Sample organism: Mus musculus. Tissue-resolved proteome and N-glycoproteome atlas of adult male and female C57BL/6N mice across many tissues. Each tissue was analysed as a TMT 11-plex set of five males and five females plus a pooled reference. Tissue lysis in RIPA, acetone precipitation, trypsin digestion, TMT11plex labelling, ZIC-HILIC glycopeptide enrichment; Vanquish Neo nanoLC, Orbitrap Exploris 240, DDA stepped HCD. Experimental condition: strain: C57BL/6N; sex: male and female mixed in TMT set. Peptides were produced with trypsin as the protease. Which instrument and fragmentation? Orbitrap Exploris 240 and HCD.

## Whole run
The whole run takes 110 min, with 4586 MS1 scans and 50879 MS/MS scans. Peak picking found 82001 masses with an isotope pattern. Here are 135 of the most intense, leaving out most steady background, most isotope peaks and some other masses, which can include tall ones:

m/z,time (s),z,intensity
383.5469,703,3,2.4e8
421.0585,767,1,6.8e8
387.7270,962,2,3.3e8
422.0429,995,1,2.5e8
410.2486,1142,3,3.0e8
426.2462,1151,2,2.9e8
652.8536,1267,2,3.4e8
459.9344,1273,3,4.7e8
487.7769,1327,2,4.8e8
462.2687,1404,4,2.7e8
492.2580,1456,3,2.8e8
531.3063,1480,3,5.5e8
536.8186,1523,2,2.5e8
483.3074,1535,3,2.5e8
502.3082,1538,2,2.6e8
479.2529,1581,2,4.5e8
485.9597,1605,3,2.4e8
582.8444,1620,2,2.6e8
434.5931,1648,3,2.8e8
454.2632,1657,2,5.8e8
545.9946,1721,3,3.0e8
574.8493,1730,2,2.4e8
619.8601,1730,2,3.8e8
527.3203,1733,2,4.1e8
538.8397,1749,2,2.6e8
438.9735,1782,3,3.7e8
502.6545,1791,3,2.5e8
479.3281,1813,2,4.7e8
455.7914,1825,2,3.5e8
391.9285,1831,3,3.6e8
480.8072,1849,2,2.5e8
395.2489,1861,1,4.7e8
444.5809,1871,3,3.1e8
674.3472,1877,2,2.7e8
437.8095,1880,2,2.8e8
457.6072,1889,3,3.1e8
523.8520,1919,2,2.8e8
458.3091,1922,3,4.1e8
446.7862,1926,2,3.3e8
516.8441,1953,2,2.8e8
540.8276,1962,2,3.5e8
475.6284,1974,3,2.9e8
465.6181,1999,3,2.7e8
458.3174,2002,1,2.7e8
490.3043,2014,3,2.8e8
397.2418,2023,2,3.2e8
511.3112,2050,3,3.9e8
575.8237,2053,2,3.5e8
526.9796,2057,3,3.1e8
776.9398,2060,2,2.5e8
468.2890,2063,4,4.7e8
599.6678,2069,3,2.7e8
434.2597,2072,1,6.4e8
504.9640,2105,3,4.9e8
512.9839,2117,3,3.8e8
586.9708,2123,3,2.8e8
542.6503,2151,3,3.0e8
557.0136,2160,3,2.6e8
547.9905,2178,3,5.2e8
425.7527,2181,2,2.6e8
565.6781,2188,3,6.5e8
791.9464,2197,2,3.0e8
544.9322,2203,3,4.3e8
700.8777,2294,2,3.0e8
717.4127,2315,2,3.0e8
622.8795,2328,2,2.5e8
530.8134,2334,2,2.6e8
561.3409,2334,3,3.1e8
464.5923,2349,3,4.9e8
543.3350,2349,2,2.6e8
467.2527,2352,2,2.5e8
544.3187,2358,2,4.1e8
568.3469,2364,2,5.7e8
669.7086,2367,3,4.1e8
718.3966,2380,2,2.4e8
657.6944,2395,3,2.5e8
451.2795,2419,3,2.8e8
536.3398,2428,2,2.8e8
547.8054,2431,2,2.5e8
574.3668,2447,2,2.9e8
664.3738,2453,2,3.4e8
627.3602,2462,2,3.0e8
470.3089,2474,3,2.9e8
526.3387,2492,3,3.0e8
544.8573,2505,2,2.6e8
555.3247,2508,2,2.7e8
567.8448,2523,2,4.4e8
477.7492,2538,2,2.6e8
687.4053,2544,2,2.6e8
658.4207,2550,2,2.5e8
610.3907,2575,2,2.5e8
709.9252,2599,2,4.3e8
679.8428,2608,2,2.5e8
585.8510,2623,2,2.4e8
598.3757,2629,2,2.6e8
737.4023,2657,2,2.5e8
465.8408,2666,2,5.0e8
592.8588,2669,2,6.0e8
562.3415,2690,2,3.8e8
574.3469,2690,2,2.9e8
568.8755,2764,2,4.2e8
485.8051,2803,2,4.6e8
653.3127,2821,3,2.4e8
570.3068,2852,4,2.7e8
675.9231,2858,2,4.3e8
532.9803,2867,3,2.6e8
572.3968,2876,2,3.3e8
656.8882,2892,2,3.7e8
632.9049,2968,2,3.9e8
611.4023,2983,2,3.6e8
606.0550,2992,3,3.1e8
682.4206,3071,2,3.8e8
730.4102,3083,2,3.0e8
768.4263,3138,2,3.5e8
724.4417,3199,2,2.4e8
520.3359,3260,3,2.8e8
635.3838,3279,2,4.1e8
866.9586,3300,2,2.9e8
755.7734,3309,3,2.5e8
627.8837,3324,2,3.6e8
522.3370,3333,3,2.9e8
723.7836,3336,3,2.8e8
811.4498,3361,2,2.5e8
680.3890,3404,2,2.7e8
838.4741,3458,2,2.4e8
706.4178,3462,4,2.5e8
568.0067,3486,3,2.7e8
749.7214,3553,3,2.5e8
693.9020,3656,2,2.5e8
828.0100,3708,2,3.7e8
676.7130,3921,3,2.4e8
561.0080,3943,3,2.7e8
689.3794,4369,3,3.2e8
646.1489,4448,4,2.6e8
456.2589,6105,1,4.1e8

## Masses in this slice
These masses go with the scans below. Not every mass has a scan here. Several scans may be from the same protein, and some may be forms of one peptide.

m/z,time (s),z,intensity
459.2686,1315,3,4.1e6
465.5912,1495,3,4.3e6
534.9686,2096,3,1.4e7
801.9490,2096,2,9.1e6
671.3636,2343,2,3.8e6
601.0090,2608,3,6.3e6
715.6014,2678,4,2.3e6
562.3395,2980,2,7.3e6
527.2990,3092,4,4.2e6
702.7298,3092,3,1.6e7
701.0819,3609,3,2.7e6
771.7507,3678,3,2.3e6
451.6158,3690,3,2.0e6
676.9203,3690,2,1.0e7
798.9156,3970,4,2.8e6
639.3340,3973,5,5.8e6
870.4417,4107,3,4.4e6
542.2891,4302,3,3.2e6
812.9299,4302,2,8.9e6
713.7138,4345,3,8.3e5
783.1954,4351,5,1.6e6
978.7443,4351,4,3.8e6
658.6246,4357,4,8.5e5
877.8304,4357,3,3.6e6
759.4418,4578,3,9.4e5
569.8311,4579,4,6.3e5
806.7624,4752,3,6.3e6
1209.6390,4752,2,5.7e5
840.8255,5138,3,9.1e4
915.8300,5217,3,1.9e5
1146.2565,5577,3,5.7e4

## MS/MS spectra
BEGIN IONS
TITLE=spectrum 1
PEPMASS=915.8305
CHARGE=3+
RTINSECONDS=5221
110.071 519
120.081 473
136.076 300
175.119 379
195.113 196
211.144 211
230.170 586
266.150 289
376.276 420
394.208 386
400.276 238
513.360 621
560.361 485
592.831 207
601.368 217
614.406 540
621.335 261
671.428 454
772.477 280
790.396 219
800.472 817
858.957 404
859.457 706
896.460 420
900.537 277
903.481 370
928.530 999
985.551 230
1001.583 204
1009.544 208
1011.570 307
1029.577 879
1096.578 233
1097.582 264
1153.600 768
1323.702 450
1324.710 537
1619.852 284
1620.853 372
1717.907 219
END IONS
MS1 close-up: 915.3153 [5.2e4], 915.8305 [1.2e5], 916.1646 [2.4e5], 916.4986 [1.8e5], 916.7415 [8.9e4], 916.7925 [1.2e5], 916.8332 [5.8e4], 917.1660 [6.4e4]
Call: (+229.16)-GLLTGEQTPPAQGLGSLFQAFVER
Reliability: 0.99
Next best: n/a
Protein: Secernin-2 (Scrn2, Q8VCA8)
Peak identities: 175.119 = y1, 621.335 = y5, 896.460 = y7, 1009.544 = y8, 1096.578 = y9, 1153.600 = y10, 1323.702 = y12, 1619.852 = y15, 858.957 = y16++, 400.276 = b2, 513.360 = b3, 614.406 = b4, 671.428 = b5, 800.472 = b6, 928.530 = b7, 1029.577 = b8, 1011.570 = b8-H2O, 772.477 = a6, 900.537 = a7, 1001.583 = a8, 195.113 = PP internal, 266.150 = PPA internal, 394.208 = PPAQ internal, 120.081 = F immonium, 230.170 = tag ion, 859.457 = y16++ iso1, 1097.582 = y9 iso1, 1324.710 = y12 iso1, 1620.853 = y15 iso1

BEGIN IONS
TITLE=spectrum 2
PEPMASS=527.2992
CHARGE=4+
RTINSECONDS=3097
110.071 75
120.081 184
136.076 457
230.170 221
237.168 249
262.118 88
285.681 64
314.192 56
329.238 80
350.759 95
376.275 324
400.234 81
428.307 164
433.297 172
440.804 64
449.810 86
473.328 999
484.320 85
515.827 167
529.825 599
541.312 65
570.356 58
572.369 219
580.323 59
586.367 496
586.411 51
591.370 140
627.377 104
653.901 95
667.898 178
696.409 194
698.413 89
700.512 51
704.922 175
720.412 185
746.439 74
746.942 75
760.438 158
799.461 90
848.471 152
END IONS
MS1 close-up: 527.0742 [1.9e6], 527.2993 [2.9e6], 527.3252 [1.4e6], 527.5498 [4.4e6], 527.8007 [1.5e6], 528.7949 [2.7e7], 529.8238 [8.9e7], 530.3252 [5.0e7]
Call: (+229.16)-VVYEAGVFNVTAGHGK(+229.16)
Reliability: 0.99
Next best: n/a
Protein: Dihydropyrimidinase (Dpys, Q9EQF5)
Peak identities: 376.275 = y1, 433.297 = y2, 570.356 = y3, 285.681 = y3++, 627.377 = y4, 314.192 = y4++, 698.413 = y5, 799.461 = y6, 400.234 = y6++, 580.323 = y9++, 329.238 = b1, 428.307 = b2, 591.370 = b3, 720.412 = b4, 848.471 = b6, 110.071 = H immonium, 120.081 = F immonium, 136.076 = Y immonium, 230.170 = tag ion

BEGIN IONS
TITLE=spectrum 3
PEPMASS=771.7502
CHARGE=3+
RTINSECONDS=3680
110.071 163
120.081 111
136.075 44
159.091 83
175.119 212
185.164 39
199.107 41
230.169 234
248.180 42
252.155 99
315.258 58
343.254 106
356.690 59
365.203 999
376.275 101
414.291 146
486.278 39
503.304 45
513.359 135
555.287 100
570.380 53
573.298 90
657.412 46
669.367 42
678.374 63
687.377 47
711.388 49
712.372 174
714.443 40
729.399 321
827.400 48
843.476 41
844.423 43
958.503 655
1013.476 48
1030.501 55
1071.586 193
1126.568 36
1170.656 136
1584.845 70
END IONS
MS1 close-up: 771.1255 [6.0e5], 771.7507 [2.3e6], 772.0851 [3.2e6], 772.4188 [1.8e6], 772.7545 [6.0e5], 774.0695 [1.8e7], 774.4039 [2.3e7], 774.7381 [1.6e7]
Call: (+229.16)-IAVGSDADIVIWDPEATRR
Reliability: 0.99
Next best: n/a
Protein: Dihydropyrimidinase (Dpys, Q9EQF5)
Peak identities: 175.119 = y1, 503.304 = y4, 252.155 = y4++, 729.399 = y6, 365.203 = y6++, 844.423 = y7, 1030.501 = y8, 678.374 = y11++, 343.254 = b1, 414.291 = b2, 513.359 = b3, 570.380 = b4, 657.412 = b5, 843.476 = b7, 958.503 = b8, 1071.586 = b9, 1170.656 = b10, 1584.845 = b13, 486.278 = y4-NH3, 711.388 = y6-H2O, 712.372 = y6-NH3, 356.690 = y6-NH3++, 827.400 = y7-NH3, 1013.476 = y8-NH3, 1126.568 = y9-NH3, 669.367 = y11-H2O++, 315.258 = a1, 555.287 = PEATR internal, 159.091 = W immonium, 230.169 = tag ion

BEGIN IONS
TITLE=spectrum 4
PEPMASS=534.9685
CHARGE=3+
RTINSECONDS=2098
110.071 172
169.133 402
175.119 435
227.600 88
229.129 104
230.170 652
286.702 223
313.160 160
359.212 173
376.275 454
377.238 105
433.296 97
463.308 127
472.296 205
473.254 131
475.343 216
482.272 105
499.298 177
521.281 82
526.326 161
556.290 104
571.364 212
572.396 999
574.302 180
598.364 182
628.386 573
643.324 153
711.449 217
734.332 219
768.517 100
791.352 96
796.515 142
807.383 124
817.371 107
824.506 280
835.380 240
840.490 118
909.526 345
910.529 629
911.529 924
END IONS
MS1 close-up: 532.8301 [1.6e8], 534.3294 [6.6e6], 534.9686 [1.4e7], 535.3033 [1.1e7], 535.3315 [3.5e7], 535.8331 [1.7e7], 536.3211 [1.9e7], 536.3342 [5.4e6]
Call: (+229.16)-DQTC(+57.02)TPVPVK(+229.16)
Reliability: 0.99
Next best: n/a
Protein: Dihydropyrimidinase (Dpys, Q9EQF5)
Peak identities: 376.275 = y1, 475.343 = y2, 572.396 = y3, 286.702 = y3++, 768.517 = y5, 473.254 = b2, 574.302 = b3, 734.332 = b4, 835.380 = b5, 556.290 = b3-H2O, 817.371 = b5-H2O, 807.383 = a5, 230.170 = tag ion

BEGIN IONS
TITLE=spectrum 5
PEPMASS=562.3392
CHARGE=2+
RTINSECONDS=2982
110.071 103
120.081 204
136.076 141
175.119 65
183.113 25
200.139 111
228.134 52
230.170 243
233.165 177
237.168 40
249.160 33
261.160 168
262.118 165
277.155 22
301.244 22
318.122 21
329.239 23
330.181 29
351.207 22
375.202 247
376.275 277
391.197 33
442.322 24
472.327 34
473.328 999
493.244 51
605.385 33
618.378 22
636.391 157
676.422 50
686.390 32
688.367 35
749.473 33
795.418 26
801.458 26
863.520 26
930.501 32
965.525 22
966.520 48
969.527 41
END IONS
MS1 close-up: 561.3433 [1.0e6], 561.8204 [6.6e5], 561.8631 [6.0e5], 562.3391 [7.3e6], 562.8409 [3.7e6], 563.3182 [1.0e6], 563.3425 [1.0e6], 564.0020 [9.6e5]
Call: IFNLYPK(+229.16)
Reliability: 0.98
Next best: n/a
Protein: Dihydropyrimidinase (Dpys, Q9EQF5)
Peak identities: 376.275 = y1, 473.328 = y2, 636.391 = y3, 749.473 = y4, 863.520 = y5, 261.160 = b2, 375.202 = b3, 618.378 = y3-H2O, 233.165 = a2, 200.139 = NL-CO internal, 228.134 = NL internal, 249.160 = LY-CO internal, 262.118 = FN internal, 277.155 = LY internal, 391.197 = NLY internal, 120.081 = F immonium, 136.076 = Y immonium, 230.170 = tag ion

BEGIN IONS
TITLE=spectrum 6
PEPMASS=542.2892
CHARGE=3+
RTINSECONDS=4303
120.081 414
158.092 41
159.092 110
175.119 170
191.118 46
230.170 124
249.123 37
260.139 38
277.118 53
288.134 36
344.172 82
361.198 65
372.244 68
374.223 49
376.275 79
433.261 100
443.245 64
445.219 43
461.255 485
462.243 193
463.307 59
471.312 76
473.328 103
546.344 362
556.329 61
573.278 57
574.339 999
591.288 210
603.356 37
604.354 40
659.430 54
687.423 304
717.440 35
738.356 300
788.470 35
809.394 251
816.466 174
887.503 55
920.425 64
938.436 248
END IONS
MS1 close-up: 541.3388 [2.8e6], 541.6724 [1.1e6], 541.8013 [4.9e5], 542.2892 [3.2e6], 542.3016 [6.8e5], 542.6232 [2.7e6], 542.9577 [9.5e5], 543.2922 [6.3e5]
Call: (+229.16)-GSSLIEAFETWR
Reliability: 0.99
Next best: n/a
Protein: Dihydropyrimidinase (Dpys, Q9EQF5)
Peak identities: 175.119 = y1, 361.198 = y2, 462.243 = y3, 591.288 = y4, 738.356 = y5, 809.394 = y6, 938.436 = y7, 374.223 = b2, 461.255 = b3, 574.339 = b4, 687.423 = b5, 816.466 = b6, 887.503 = b7, 158.092 = y1-NH3, 344.172 = y2-NH3, 445.219 = y3-NH3, 573.278 = y4-H2O, 920.425 = y7-H2O, 443.245 = b3-H2O, 556.329 = b4-H2O, 433.261 = a3, 546.344 = a4, 659.430 = a5, 788.470 = a6, 249.123 = FE-CO internal, 260.139 = TW-CO internal, 277.118 = FE internal, 288.134 = TW internal, 120.081 = F immonium, 159.092 = W immonium, 230.170 = tag ion

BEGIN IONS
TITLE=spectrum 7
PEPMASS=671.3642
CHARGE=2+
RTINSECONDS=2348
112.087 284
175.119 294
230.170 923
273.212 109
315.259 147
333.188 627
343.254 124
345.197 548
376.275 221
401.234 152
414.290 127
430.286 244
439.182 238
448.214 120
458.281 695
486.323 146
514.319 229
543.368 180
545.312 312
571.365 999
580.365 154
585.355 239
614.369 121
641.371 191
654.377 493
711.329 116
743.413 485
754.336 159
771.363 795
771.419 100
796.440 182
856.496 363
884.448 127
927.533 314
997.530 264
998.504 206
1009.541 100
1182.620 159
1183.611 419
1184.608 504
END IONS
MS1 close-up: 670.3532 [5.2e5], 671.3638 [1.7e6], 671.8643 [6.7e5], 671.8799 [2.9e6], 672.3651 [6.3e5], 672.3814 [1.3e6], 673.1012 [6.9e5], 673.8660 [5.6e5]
Call: (+229.16)-DLLPPEDASR
Reliability: 0.99
Next best: n/a
Protein: Dihydropyrimidinase (Dpys, Q9EQF5)
Peak identities: 175.119 = y1, 333.188 = y3, 448.214 = y4, 771.363 = y7, 884.448 = y8, 997.530 = y9, 345.197 = b1, 458.281 = b2, 571.365 = b3, 1009.541 = b7, 754.336 = y7-NH3, 430.286 = a2, 543.368 = a3, 439.182 = PPED internal, 112.087 = R-NH3 immonium, 230.170 = tag ion

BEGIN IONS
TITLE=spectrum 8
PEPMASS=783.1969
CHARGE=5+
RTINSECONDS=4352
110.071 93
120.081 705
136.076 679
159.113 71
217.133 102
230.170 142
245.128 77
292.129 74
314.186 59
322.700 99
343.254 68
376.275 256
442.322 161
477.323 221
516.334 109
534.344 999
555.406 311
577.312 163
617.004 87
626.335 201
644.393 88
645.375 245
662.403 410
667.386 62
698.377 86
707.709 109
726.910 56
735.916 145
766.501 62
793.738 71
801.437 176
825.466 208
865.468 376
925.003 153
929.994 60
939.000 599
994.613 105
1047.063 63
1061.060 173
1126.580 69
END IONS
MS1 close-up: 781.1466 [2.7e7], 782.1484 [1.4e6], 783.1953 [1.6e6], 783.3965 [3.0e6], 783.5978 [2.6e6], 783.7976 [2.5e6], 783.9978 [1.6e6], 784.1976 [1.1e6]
Call: (+229.16)-LVLPGGIDTHTHMQFPFMGSQSVDDFYQGTK(+229.16)
Reliability: 0.99
Next best: n/a
Protein: Dihydropyrimidinase (Dpys, Q9EQF5)
Peak identities: 376.275 = y1, 477.323 = y2, 534.344 = y3, 662.403 = y4, 825.466 = y5, 343.254 = b1, 442.322 = b2, 555.406 = b3, 766.501 = b6, 994.613 = b8, 667.386 = b11++, 735.916 = b12++, 801.437 = b13++, 865.468 = b14++, 577.312 = b14+++, 939.000 = b15++, 626.335 = b15+++, 1061.060 = b17++, 707.709 = b17+++, 1126.580 = b18++, 516.334 = y3-H2O, 644.393 = y4-H2O, 645.375 = y4-NH3, 322.700 = y4-H2O++, 726.910 = b12-H2O++, 929.994 = b15-H2O++, 217.133 = FP-CO internal, 245.128 = FP internal, 292.129 = YQ internal, 110.071 = H immonium, 120.081 = F immonium, 136.076 = Y immonium, 230.170 = tag ion

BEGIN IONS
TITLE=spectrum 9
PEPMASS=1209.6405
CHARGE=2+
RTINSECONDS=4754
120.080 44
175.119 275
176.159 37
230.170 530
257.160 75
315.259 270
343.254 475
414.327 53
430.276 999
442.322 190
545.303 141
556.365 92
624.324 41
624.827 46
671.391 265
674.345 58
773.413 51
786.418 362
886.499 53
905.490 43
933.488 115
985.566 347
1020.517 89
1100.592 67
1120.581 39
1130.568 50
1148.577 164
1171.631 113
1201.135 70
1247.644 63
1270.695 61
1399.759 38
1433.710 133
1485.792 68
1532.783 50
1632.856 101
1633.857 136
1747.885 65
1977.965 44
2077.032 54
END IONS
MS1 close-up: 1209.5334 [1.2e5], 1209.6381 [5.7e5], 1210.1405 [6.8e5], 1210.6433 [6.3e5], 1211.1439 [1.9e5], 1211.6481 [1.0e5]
Call: (+229.16)-IVNDDFSQVADVLVEDGVVR
Reliability: 0.99
Next best: n/a
Protein: Dihydropyrimidinase (Dpys, Q9EQF5)
Peak identities: 175.119 = y1, 430.276 = y4, 545.303 = y5, 674.345 = y6, 773.413 = y7, 886.499 = y8, 985.566 = y9, 1100.592 = y10, 1171.631 = y11, 1270.695 = y12, 1485.792 = y14, 1632.856 = y15, 1747.885 = y16, 343.254 = b1, 442.322 = b2, 556.365 = b3, 671.391 = b4, 786.418 = b5, 933.488 = b6, 1020.517 = b7, 1148.577 = b8, 1247.644 = b9, 1433.710 = b11, 1532.783 = b12, 257.160 = y2-NH3, 1130.568 = b8-H2O, 315.259 = a1, 414.327 = a2, 905.490 = a6, 1120.581 = a8, 1201.135 = prec-NH3++, 120.080 = F immonium, 230.170 = tag ion, 1633.857 = y15 iso1

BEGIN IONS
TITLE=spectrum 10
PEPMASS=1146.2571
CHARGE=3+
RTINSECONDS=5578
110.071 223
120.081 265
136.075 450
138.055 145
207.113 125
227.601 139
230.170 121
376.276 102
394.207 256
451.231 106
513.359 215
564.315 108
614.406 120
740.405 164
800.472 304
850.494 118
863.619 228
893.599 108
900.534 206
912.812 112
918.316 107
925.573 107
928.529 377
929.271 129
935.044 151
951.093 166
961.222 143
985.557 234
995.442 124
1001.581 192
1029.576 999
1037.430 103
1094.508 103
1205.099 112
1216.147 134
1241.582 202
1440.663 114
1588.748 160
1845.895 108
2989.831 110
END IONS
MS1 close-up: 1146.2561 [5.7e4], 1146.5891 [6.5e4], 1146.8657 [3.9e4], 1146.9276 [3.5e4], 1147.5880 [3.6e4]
Against scan 1, this peptide measures about 691.28 Da heavier. Shared peaks include scan 1's b3, b4, b6, b7 and b8.
Call: (+229.16)-GLLTGEQTPPAQGLGSLFQAFVEREEQAYA
Reliability: 0.90
Next best: n/a
Protein: Secernin-2 (Scrn2, Q8VCA8)
Peak identities: 995.442 = y8, 1094.508 = y9, 1241.582 = y10, 1440.663 = y12, 513.359 = b3, 614.406 = b4, 800.472 = b6, 928.529 = b7, 1029.576 = b8, 900.534 = a7, 1001.581 = a8, 394.207 = PPAQ internal, 451.231 = PPAQG internal, 564.315 = PPAQGL internal, 120.081 = F immonium, 136.075 = Y immonium, 230.170 = tag ion

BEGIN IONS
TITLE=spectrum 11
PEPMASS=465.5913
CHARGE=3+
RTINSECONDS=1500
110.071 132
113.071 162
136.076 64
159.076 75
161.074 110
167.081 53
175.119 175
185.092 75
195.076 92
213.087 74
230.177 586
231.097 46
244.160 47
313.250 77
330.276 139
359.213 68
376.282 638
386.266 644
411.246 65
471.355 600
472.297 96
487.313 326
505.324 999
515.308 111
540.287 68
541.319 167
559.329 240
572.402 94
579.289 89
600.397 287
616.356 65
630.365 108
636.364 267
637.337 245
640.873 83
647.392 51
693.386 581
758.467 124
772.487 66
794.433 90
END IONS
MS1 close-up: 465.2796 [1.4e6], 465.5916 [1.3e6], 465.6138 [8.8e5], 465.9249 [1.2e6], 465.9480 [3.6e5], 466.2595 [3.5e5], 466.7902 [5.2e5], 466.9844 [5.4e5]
Call: (+229.16)-ELSAQPEVHR
Reliability: 0.99
Next best: n/a
Protein: Phosphatidylinositol-3-phosphatase SAC1 (Sacm1l, Q9EP69)
Peak identities: 175.119 = y1, 411.246 = y3, 540.287 = y4, 637.337 = y5, 359.213 = b1, 472.297 = b2, 559.329 = b3, 630.365 = b4, 541.319 = b3-H2O, 110.071 = H immonium

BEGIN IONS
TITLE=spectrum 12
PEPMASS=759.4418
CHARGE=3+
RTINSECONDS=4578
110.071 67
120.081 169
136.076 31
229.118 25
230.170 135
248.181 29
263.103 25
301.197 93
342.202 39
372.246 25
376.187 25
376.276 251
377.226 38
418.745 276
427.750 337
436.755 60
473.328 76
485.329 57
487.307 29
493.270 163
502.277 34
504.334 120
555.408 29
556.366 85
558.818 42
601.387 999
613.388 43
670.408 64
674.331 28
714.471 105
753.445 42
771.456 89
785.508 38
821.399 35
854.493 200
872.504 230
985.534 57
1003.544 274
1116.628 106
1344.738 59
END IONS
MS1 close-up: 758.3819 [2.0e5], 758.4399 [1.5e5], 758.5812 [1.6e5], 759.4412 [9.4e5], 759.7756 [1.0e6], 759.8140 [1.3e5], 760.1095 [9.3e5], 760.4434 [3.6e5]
Call: (+229.16)-AALAGGTTMIIDFAIPQK(+229.16)
Reliability: 0.99
Next best: n/a
Protein: Dihydropyrimidinase (Dpys, Q9EQF5)
Peak identities: 376.276 = y1, 504.334 = y2, 601.387 = y3, 301.197 = y3++, 714.471 = y4, 785.508 = y5, 372.246 = b2, 485.329 = b3, 556.366 = b4, 613.388 = b5, 670.408 = b6, 771.456 = b7, 872.504 = b8, 1003.544 = b9, 1116.628 = b10, 1344.738 = b12, 487.307 = y2-NH3, 854.493 = b8-H2O, 985.534 = b9-H2O, 229.118 = ID internal, 263.103 = DF internal, 342.202 = IID internal, 376.187 = IDF internal, 120.081 = F immonium, 230.170 = tag ion

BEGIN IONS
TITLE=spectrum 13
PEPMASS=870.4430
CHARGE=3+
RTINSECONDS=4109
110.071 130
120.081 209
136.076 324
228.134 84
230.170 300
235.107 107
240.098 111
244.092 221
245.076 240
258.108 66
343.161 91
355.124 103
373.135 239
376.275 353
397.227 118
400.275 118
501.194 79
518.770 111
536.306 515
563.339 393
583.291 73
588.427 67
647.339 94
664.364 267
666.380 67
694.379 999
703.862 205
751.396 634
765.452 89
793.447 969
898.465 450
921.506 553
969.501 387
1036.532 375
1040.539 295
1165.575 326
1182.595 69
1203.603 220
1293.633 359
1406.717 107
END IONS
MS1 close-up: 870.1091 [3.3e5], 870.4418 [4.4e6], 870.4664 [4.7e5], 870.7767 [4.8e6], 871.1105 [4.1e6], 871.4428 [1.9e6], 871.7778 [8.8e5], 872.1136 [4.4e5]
Call: (+229.16)-GLYMVQDEQLYAAFSQC(+57.02)K(+229.16)
Reliability: 0.99
Next best: n/a
Protein: Dihydropyrimidinase (Dpys, Q9EQF5)
Peak identities: 376.275 = y1, 536.306 = y2, 664.364 = y3, 751.396 = y4, 898.465 = y5, 969.501 = y6, 1040.539 = y7, 1203.603 = y8, 400.275 = b2, 563.339 = b3, 694.379 = b4, 793.447 = b5, 921.506 = b6, 1036.532 = b7, 1165.575 = b8, 1293.633 = b9, 1406.717 = b10, 647.339 = y3-NH3, 666.380 = a4, 765.452 = a5, 228.134 = VQ internal, 235.107 = YA internal, 240.098 = EQ-H2O internal, 244.092 = QD internal, 245.076 = DE internal, 258.108 = EQ internal, 343.161 = VQD internal, 355.124 = QDE-H2O internal, 373.135 = QDE internal, 501.194 = QDEQ internal, 120.081 = F immonium, 136.076 = Y immonium, 230.170 = tag ion

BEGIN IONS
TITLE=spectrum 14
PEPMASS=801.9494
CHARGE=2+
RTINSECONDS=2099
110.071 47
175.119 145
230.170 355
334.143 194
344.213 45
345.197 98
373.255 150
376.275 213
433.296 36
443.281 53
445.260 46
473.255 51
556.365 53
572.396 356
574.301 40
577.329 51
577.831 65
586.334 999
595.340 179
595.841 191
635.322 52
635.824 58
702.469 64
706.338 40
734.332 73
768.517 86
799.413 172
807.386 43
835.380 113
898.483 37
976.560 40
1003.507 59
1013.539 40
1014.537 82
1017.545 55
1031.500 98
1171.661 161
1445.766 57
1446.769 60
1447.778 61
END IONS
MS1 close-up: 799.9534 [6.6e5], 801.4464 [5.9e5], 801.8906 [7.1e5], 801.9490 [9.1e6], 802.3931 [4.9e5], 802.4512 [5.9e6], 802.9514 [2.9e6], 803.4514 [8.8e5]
Same neutral mass as scan 4, in a different charge state and at about the same time. The peaks in common include scan 4's b2, b3, b4, b5, y1, y3 and y5.
Call: (+229.16)-DQTC(+57.02)TPVPVK(+229.16)
Reliability: 0.99
Next best: n/a
Protein: Dihydropyrimidinase (Dpys, Q9EQF5)
Peak identities: 376.275 = y1, 572.396 = y3, 768.517 = y5, 345.197 = b1, 473.255 = b2, 574.301 = b3, 734.332 = b4, 835.380 = b5, 1031.500 = b7, 445.260 = a2, 706.338 = a4, 807.386 = a5, 1003.507 = a7, 230.170 = tag ion

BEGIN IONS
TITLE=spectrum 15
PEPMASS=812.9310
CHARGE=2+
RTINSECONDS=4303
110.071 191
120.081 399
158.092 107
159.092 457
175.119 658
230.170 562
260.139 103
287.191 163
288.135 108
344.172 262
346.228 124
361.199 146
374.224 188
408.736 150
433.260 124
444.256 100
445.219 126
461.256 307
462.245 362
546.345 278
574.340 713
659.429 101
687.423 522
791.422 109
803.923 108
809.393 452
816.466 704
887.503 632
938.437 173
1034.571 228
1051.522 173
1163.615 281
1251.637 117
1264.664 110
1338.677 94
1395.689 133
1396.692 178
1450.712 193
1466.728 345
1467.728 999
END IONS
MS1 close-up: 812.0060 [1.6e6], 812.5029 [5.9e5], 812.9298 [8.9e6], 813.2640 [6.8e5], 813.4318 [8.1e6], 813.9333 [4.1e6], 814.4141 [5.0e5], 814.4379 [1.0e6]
The same neutral mass as scan 6, at another charge and at about the same time. Shared peaks include that scan's b5, b6, b7, y1, y2, y3, y6 and y7.
Call: (+229.16)-GSSLIEAFETWR
Reliability: 0.99
Next best: n/a
Protein: Dihydropyrimidinase (Dpys, Q9EQF5)
Peak identities: 175.119 = y1, 361.199 = y2, 462.245 = y3, 809.393 = y6, 938.437 = y7, 1051.522 = y8, 1251.637 = y10, 1338.677 = y11, 287.191 = b1, 374.224 = b2, 461.256 = b3, 574.340 = b4, 687.423 = b5, 816.466 = b6, 887.503 = b7, 1034.571 = b8, 1163.615 = b9, 1264.664 = b10, 158.092 = y1-NH3, 344.172 = y2-NH3, 445.219 = y3-NH3, 346.228 = a2, 433.260 = a3, 546.345 = a4, 659.429 = a5, 803.923 = prec-H2O++, 260.139 = TW-CO internal, 288.135 = TW internal, 120.081 = F immonium, 159.092 = W immonium, 230.170 = tag ion

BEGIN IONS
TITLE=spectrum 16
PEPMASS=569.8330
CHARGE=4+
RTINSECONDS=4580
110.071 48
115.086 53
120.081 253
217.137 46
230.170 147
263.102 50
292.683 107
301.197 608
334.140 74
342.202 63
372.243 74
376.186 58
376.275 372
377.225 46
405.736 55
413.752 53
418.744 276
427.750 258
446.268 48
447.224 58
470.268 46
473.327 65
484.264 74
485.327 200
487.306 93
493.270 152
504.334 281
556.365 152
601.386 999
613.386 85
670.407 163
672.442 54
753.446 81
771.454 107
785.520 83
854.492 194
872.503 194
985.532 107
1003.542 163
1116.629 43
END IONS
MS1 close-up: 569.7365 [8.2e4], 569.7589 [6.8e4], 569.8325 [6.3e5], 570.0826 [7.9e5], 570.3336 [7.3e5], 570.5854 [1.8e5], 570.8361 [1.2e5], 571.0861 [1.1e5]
The same neutral mass as scan 12, in a different charge state and at about the same time. Recurring here: that scan's b7, b8, b9, b10, y1, y2, y3 and y3++.
Call: (+229.16)-AALAGGTTMIIDFAIPQK(+229.16)
Reliability: 0.99
Next best: n/a
Protein: Dihydropyrimidinase (Dpys, Q9EQF5)
Peak identities: 376.275 = y1, 504.334 = y2, 601.386 = y3, 301.197 = y3++, 372.243 = b2, 485.327 = b3, 556.365 = b4, 613.386 = b5, 670.407 = b6, 771.454 = b7, 872.503 = b8, 1003.542 = b9, 1116.629 = b10, 487.306 = y2-NH3, 292.683 = y3-NH3++, 854.492 = b8-H2O, 985.532 = b9-H2O, 263.102 = DF internal, 334.140 = TTM internal, 342.202 = IID internal, 376.186 = IDF internal, 447.224 = TTMI internal, 120.081 = F immonium, 230.170 = tag ion

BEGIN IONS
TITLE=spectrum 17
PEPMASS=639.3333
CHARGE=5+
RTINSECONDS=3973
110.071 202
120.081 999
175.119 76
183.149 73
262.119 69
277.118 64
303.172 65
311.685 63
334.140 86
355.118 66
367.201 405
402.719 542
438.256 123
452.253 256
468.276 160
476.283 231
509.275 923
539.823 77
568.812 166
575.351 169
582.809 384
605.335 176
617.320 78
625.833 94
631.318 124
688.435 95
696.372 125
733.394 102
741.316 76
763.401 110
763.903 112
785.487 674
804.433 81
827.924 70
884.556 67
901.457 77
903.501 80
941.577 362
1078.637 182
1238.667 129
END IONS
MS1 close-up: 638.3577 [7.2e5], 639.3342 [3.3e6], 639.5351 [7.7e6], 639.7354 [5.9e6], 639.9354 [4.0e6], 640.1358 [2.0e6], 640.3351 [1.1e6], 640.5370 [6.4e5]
Call: (+229.16)-THHQAVNFNIFEGMVC(+57.02)HGVPLVTISR
Reliability: 0.99
Next best: n/a
Protein: Dihydropyrimidinase (Dpys, Q9EQF5)
Peak identities: 175.119 = y1, 476.283 = y4, 575.351 = y5, 688.435 = y6, 785.487 = y7, 884.556 = y8, 941.577 = y9, 1078.637 = y10, 539.823 = y10++, 1238.667 = y11, 763.401 = y14++, 827.924 = y15++, 901.457 = y16++, 468.276 = b2, 605.335 = b3, 303.172 = b3++, 733.394 = b4, 367.201 = b4++, 804.433 = b5, 402.719 = b5++, 903.501 = b6, 452.253 = b6++, 509.275 = b7++, 582.809 = b8++, 696.372 = b10++, 631.318 = b9-NH3++, 262.119 = NF internal, 277.118 = FE internal, 334.140 = FEG internal, 355.118 = C(+57.02)HG internal, 110.071 = H immonium, 120.081 = F immonium, 763.903 = y14++ iso1

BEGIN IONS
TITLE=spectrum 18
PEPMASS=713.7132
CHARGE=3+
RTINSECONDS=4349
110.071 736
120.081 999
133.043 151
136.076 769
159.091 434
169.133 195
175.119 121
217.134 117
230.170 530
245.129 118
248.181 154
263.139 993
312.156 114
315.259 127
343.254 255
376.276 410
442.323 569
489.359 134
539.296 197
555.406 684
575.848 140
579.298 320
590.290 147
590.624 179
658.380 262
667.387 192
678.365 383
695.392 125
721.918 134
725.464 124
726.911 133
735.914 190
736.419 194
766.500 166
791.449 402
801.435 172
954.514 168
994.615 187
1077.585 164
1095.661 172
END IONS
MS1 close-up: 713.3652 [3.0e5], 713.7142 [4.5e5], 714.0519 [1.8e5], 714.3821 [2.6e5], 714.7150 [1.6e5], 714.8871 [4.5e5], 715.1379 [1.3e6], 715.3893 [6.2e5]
Compared with scan 8, this peptide measures about 1772.83 Da lighter. Recurring here: that scan's b1, b2, b3, b6, b8, b11++, b12++ and b13++.
Call: (+229.16)-LVLPGGIDTHTHMQFPF
Reliability: 0.99
Next best: n/a
Protein: Dihydropyrimidinase (Dpys, Q9EQF5)
Peak identities: 263.139 = y2, 343.254 = b1, 442.323 = b2, 555.406 = b3, 766.500 = b6, 994.615 = b8, 1095.661 = b9, 667.387 = b11++, 735.914 = b12++, 801.435 = b13++, 245.129 = y2-H2O, 658.380 = b11-H2O++, 726.911 = b12-H2O++, 315.259 = a1, 110.071 = H immonium, 120.081 = F immonium, 230.170 = tag ion, 736.419 = b12++ iso1

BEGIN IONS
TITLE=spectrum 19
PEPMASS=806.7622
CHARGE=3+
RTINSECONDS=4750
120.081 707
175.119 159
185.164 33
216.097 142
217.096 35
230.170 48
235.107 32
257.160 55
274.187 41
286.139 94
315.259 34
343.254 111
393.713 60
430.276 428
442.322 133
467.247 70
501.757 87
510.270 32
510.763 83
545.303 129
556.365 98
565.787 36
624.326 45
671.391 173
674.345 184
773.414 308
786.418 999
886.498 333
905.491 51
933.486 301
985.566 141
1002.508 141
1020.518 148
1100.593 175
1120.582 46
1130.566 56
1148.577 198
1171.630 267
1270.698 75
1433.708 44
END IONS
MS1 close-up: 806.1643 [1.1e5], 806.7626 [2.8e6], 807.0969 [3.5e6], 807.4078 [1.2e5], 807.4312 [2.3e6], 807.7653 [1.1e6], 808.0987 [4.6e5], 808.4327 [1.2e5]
Same neutral mass as scan 9, in a different charge state and at about the same time. Recurring here: scan 9's y5, y6, y7, y8, y9, y10, y11 and y12.
Call: (+229.16)-IVNDDFSQVADVLVEDGVVR
Reliability: 0.99
Next best: n/a
Protein: Dihydropyrimidinase (Dpys, Q9EQF5)
Peak identities: 175.119 = y1, 274.187 = y2, 430.276 = y4, 545.303 = y5, 674.345 = y6, 773.414 = y7, 886.498 = y8, 985.566 = y9, 1100.593 = y10, 1171.630 = y11, 1270.698 = y12, 343.254 = b1, 442.322 = b2, 556.365 = b3, 671.391 = b4, 786.418 = b5, 933.486 = b6, 1020.518 = b7, 1148.577 = b8, 1433.708 = b11, 257.160 = y2-NH3, 1002.508 = b7-H2O, 1130.566 = b8-H2O, 315.259 = a1, 905.491 = a6, 1120.582 = a8, 216.097 = SQ internal, 217.096 = FS-H2O internal, 235.107 = FS internal, 286.139 = VAD internal, 120.081 = F immonium, 230.170 = tag ion

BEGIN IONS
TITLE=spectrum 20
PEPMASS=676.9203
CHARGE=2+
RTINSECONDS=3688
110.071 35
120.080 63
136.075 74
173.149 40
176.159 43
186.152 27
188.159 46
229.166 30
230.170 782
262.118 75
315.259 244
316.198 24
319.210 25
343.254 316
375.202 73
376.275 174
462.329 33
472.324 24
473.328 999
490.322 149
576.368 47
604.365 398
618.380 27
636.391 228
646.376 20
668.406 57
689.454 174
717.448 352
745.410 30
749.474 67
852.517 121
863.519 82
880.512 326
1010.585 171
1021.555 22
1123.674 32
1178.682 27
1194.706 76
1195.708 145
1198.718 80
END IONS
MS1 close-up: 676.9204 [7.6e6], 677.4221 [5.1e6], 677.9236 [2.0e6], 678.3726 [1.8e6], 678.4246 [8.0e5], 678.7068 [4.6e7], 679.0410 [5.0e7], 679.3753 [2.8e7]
Compared with scan 5, the neutral mass is about 229.16 Da heavier. Recurring here: scan 5's y1, y2, y3, y4 and y5. Moved by the same mass: scan 5's b2 to 490.322, b3 to 604.365.
Call: (+229.16)-IFNLYPK(+229.16)
Reliability: 0.99
Next best: n/a
Protein: Dihydropyrimidinase (Dpys, Q9EQF5)
Peak identities: 376.275 = y1, 473.328 = y2, 636.391 = y3, 749.474 = y4, 863.519 = y5, 1010.585 = y6, 343.254 = b1, 490.322 = b2, 604.365 = b3, 717.448 = b4, 880.512 = b5, 618.380 = y3-H2O, 315.259 = a1, 462.329 = a2, 576.368 = a3, 689.454 = a4, 852.517 = a5, 668.406 = prec-NH3++, 262.118 = FN internal, 375.202 = FNL internal, 120.080 = F immonium, 136.075 = Y immonium, 230.170 = tag ion

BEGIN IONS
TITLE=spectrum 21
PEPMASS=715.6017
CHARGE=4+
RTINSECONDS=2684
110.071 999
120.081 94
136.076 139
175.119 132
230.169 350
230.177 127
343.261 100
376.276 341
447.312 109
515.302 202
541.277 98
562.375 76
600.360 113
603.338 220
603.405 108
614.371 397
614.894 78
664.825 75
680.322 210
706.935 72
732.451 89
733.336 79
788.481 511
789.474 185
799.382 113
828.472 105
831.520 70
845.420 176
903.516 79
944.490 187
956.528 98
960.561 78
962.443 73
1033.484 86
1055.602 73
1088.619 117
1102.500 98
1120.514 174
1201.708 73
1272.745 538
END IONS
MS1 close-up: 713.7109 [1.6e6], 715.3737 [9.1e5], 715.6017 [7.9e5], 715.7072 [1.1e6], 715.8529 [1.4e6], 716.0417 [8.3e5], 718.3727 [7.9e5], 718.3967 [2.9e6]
Call: (+229.16)-GIDSEGHAANFVETEQIVHYSGNR
Reliability: 0.60
Next best: other (prob. 0.40)
Protein: Phosphatidylinositol-3-phosphatase SAC1 (Sacm1l, Q9EP69), if the peptide is right
Peak identities: 175.119 = y1, 733.336 = y6, 515.302 = b3, 664.825 = b11++, 1120.514 = y20-H2O++, 110.071 = H immonium, 120.081 = F immonium, 136.076 = Y immonium, 230.169 = tag ion
Probably co-isolated: (+229.16)-NYEYYASHVPESVK(+229.16) (3+, m/z 715.37): 376.276 = y1, 562.375 = y3, 799.382 = b4, 962.443 = b5, 1033.484 = b6

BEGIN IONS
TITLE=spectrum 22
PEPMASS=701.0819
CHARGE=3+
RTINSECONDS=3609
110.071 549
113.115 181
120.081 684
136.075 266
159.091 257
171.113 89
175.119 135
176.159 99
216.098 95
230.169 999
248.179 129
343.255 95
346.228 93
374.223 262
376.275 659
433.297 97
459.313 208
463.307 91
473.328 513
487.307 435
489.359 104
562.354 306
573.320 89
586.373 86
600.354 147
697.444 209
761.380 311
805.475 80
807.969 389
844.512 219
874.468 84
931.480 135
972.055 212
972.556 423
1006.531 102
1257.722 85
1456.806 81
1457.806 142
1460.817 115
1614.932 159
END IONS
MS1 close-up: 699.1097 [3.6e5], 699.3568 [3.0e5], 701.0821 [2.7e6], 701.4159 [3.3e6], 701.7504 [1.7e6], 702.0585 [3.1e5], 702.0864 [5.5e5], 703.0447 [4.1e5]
Call: (+229.16)-GSIPIFWSQRPNLK(+229.16)
Reliability: 0.90
Next best: n/a
Protein: Phosphatidylinositol-3-phosphatase SAC1 (Sacm1l, Q9EP69)
Peak identities: 376.275 = y1, 489.359 = y2, 1257.722 = y8, 1614.932 = y11, 807.969 = y11++, 374.223 = b2, 487.307 = b3, 697.444 = b5, 844.512 = b6, 586.373 = y3-NH3, 346.228 = a2, 459.313 = a3, 216.098 = SQ internal, 120.081 = F immonium, 159.091 = W immonium, 230.169 = tag ion

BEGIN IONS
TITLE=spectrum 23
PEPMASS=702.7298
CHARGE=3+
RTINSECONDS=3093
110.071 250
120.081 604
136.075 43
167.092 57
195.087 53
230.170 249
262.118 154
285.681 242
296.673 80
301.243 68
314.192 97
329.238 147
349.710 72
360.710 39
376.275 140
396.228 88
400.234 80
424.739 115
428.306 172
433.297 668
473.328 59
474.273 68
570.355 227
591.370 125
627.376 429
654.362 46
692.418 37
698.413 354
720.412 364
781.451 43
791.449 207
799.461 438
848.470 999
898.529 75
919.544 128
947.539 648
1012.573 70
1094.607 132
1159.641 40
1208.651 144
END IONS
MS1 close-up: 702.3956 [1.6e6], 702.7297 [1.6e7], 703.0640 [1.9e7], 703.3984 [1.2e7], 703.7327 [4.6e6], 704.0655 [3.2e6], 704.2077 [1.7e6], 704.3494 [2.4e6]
The same neutral mass as scan 2, at another charge and at about the same time. Shared peaks include that scan's y2, y3, y3++, y4, y4++, y5, y6 and y6++.
Call: (+229.16)-VVYEAGVFNVTAGHGK(+229.16)
Reliability: 0.99
Next best: n/a
Protein: Dihydropyrimidinase (Dpys, Q9EQF5)
Peak identities: 376.275 = y1, 433.297 = y2, 570.355 = y3, 285.681 = y3++, 627.376 = y4, 314.192 = y4++, 698.413 = y5, 349.710 = y5++, 799.461 = y6, 400.234 = y6++, 898.529 = y7, 1012.573 = y8, 1159.641 = y9, 329.238 = b1, 428.306 = b2, 591.370 = b3, 720.412 = b4, 791.449 = b5, 848.470 = b6, 947.539 = b7, 1094.607 = b8, 1208.651 = b9, 781.451 = y6-H2O, 301.243 = a1, 692.418 = a4, 919.544 = a7, 167.092 = GH-CO internal, 195.087 = GH internal, 262.118 = FN internal, 110.071 = H immonium, 120.081 = F immonium, 136.075 = Y immonium, 230.170 = tag ion

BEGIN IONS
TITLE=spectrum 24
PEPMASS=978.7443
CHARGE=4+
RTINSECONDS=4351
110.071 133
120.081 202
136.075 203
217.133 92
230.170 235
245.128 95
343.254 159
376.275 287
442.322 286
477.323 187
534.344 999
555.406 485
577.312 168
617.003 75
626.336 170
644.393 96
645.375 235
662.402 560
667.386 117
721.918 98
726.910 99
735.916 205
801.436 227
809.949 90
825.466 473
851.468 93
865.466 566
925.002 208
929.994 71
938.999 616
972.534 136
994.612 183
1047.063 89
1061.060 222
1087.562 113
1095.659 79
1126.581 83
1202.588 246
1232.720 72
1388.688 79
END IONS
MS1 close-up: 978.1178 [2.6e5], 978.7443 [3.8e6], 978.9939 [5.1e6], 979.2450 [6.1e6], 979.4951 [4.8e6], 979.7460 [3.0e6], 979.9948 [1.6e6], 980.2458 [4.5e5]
The same neutral mass as scan 8, at another charge and at about the same time. Recurring here: that scan's b15+++, b17++, b18++, y1, y2, y3, y4 and y5.
Call: (+229.16)-LVLPGGIDTHTHMQFPFMGSQSVDDFYQGTK(+229.16)
Reliability: 0.99
Next best: n/a
Protein: Dihydropyrimidinase (Dpys, Q9EQF5)
Peak identities: 376.275 = y1, 477.323 = y2, 534.344 = y3, 662.402 = y4, 825.466 = y5, 972.534 = y6, 1087.562 = y7, 1202.588 = y8, 1388.688 = y10, 343.254 = b1, 442.322 = b2, 555.406 = b3, 994.612 = b8, 1095.659 = b9, 1232.720 = b10, 667.386 = b11++, 735.916 = b12++, 801.436 = b13++, 865.466 = b14++, 577.312 = b14+++, 938.999 = b15++, 626.336 = b15+++, 1061.060 = b17++, 1126.581 = b18++, 644.393 = y4-H2O, 645.375 = y4-NH3, 726.910 = b12-H2O++, 929.994 = b15-H2O++, 217.133 = FP-CO internal, 245.128 = FP internal, 110.071 = H immonium, 120.081 = F immonium, 136.075 = Y immonium, 230.170 = tag ion

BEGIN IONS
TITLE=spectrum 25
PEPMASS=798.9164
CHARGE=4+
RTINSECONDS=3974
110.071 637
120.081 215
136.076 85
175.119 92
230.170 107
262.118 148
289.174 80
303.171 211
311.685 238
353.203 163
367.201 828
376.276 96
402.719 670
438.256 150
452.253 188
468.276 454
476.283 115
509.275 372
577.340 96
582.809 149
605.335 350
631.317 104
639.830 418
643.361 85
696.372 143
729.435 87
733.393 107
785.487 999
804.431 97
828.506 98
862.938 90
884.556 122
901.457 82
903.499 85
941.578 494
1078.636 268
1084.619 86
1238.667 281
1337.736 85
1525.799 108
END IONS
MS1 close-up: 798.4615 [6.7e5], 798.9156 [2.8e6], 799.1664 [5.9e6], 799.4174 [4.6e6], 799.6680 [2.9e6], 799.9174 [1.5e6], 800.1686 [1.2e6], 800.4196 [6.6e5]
Same neutral mass as scan 17, at another charge and at about the same time. The peaks in common include that scan's y1, y4, y7, y8, y9, y10, y11 and y16++.
Call: (+229.16)-THHQAVNFNIFEGMVC(+57.02)HGVPLVTISR
Reliability: 0.99
Next best: n/a
Protein: Dihydropyrimidinase (Dpys, Q9EQF5)
Peak identities: 175.119 = y1, 476.283 = y4, 785.487 = y7, 884.556 = y8, 941.578 = y9, 1078.636 = y10, 1238.667 = y11, 1337.736 = y12, 1525.799 = y14, 901.457 = y16++, 468.276 = b2, 605.335 = b3, 303.171 = b3++, 733.393 = b4, 367.201 = b4++, 804.431 = b5, 402.719 = b5++, 903.499 = b6, 452.253 = b6++, 509.275 = b7++, 582.809 = b8++, 639.830 = b9++, 696.372 = b10++, 862.938 = b13++, 631.317 = b9-NH3++, 577.340 = a3, 262.118 = NF internal, 110.071 = H immonium, 120.081 = F immonium, 230.170 = tag ion

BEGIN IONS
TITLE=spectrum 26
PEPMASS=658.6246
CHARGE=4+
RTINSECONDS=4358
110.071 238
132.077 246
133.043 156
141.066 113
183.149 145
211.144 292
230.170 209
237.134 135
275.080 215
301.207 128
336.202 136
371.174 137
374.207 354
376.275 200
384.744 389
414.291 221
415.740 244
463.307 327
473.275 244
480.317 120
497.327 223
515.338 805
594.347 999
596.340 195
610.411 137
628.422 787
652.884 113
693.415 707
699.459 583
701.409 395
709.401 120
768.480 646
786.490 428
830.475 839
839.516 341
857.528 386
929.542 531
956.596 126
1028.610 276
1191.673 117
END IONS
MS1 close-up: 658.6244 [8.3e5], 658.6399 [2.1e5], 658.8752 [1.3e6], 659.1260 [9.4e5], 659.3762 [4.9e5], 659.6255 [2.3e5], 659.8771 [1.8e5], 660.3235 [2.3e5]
Call: (+229.16)-AITIASAVNC(+57.02)PLYVVHVMSK(+229.16)
Reliability: 0.99
Next best: n/a
Protein: Dihydropyrimidinase (Dpys, Q9EQF5)
Peak identities: 376.275 = y1, 463.307 = y2, 594.347 = y3, 693.415 = y4, 830.475 = y5, 415.740 = y5++, 929.542 = y6, 1028.610 = y7, 1191.673 = y8, 596.340 = y8++, 652.884 = y9++, 701.409 = y10++, 301.207 = b1, 414.291 = b2, 515.338 = b3, 628.422 = b4, 699.459 = b5, 786.490 = b6, 857.528 = b7, 956.596 = b8, 497.327 = b3-H2O, 610.411 = b4-H2O, 768.480 = b6-H2O, 839.516 = b7-H2O, 183.149 = PL-CO internal, 211.144 = PL internal, 237.134 = VH internal, 275.080 = NC(+57.02) internal, 336.202 = VVH internal, 371.174 = C(+57.02)PL internal, 374.207 = PLY internal, 473.275 = PLYV internal, 709.401 = PLYVVH internal, 110.071 = H immonium, 133.043 = C(cam) immonium, 230.170 = tag ion

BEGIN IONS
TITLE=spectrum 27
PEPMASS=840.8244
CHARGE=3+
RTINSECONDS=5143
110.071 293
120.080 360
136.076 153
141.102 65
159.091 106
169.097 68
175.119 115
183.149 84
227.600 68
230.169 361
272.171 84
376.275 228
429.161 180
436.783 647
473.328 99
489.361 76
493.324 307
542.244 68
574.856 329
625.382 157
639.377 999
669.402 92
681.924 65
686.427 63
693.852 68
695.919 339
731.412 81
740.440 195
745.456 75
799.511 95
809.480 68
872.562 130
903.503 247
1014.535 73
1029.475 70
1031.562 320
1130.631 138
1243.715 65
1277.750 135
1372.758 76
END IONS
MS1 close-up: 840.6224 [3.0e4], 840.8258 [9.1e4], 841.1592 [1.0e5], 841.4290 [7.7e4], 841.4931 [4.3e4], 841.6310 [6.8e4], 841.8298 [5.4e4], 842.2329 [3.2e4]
Call: (+229.16)-K(+229.16)VADLYELVQYAGNIIPR
Reliability: 0.99
Next best: n/a
Protein: Vacuolar protein sorting-associated protein 35 (Vps35, Q9EQH3)
Peak identities: 175.119 = y1, 272.171 = y2, 669.402 = y6, 740.440 = y7, 903.503 = y8, 1031.562 = y9, 1130.631 = y10, 1243.715 = y11, 1372.758 = y12, 872.562 = b4, 436.783 = b4++, 493.324 = b5++, 574.856 = b6++, 1277.750 = b7, 639.377 = b7++, 695.919 = b8++, 745.456 = b9++, 809.480 = b10++, 1014.535 = y9-NH3, 136.076 = Y immonium, 230.169 = tag ion

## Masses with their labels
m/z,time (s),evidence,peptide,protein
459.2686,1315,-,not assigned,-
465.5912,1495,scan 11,(+229.16)-ELSAQPEVHR,Sacm1l
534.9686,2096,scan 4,(+229.16)-DQTC(+57.02)TPVPVK(+229.16),Dpys
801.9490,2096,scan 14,(+229.16)-DQTC(+57.02)TPVPVK(+229.16),Dpys
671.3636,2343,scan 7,(+229.16)-DLLPPEDASR,Dpys
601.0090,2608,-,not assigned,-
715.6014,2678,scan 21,(+229.16)-GIDSEGHAANFVETEQIVHYSGNR (uncertain),"Sacm1l, if the peptide is right"
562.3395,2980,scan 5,IFNLYPK(+229.16),Dpys
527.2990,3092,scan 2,(+229.16)-VVYEAGVFNVTAGHGK(+229.16),Dpys
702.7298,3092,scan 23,(+229.16)-VVYEAGVFNVTAGHGK(+229.16),Dpys
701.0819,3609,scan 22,(+229.16)-GSIPIFWSQRPNLK(+229.16),Sacm1l
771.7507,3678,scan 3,(+229.16)-IAVGSDADIVIWDPEATRR,Dpys
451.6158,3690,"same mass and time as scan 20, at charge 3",(+229.16)-IFNLYPK(+229.16),Dpys
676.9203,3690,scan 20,(+229.16)-IFNLYPK(+229.16),Dpys
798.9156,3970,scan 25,(+229.16)-THHQAVNFNIFEGMVC(+57.02)HGVPLVTISR,Dpys
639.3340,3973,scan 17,(+229.16)-THHQAVNFNIFEGMVC(+57.02)HGVPLVTISR,Dpys
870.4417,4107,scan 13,(+229.16)-GLYMVQDEQLYAAFSQC(+57.02)K(+229.16),Dpys
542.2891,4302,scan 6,(+229.16)-GSSLIEAFETWR,Dpys
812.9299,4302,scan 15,(+229.16)-GSSLIEAFETWR,Dpys
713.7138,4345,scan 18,(+229.16)-LVLPGGIDTHTHMQFPF,Dpys
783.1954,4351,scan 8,(+229.16)-LVLPGGIDTHTHMQFPFMGSQSVDDFYQGTK(+229.16),Dpys
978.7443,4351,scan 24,(+229.16)-LVLPGGIDTHTHMQFPFMGSQSVDDFYQGTK(+229.16),Dpys
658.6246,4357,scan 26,(+229.16)-AITIASAVNC(+57.02)PLYVVHVMSK(+229.16),Dpys
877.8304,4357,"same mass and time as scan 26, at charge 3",(+229.16)-AITIASAVNC(+57.02)PLYVVHVMSK(+229.16),Dpys
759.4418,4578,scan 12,(+229.16)-AALAGGTTMIIDFAIPQK(+229.16),Dpys
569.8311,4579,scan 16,(+229.16)-AALAGGTTMIIDFAIPQK(+229.16),Dpys
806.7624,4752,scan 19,(+229.16)-IVNDDFSQVADVLVEDGVVR,Dpys
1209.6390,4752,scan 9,(+229.16)-IVNDDFSQVADVLVEDGVVR,Dpys
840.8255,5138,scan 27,(+229.16)-K(+229.16)VADLYELVQYAGNIIPR,Vps35
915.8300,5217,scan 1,(+229.16)-GLLTGEQTPPAQGLGSLFQAFVER,Scrn2
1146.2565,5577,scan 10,(+229.16)-GLLTGEQTPPAQGLGSLFQAFVEREEQAYA,Scrn2

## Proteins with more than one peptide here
- Scans 1 and 10: 2 peptides of Secernin-2 (Scrn2, Q8VCA8). These scans cover residues 396-425 of its 425 residues.
- Scans 2, 3, 4, 5, 6, 7, 8, 9, 12, 13, 14, 15, 16, 17, 18, 19, 20, 23, 24, 25 and 26: 13 peptides of Dihydropyrimidinase (Dpys, Q9EQF5). These scans cover residues 14-33, 38-47, 58-118, 166-183, 233-252, 385-391, 395-413, 418-443, 446-461 and 480-489 of its 519 residues.
- Scans 11 and 22: 2 peptides of Phosphatidylinositol-3-phosphatase SAC1 (Sacm1l, Q9EP69). These scans cover residues 175-184 and 258-271 of its 587 residues. Scan 21 may belong here too.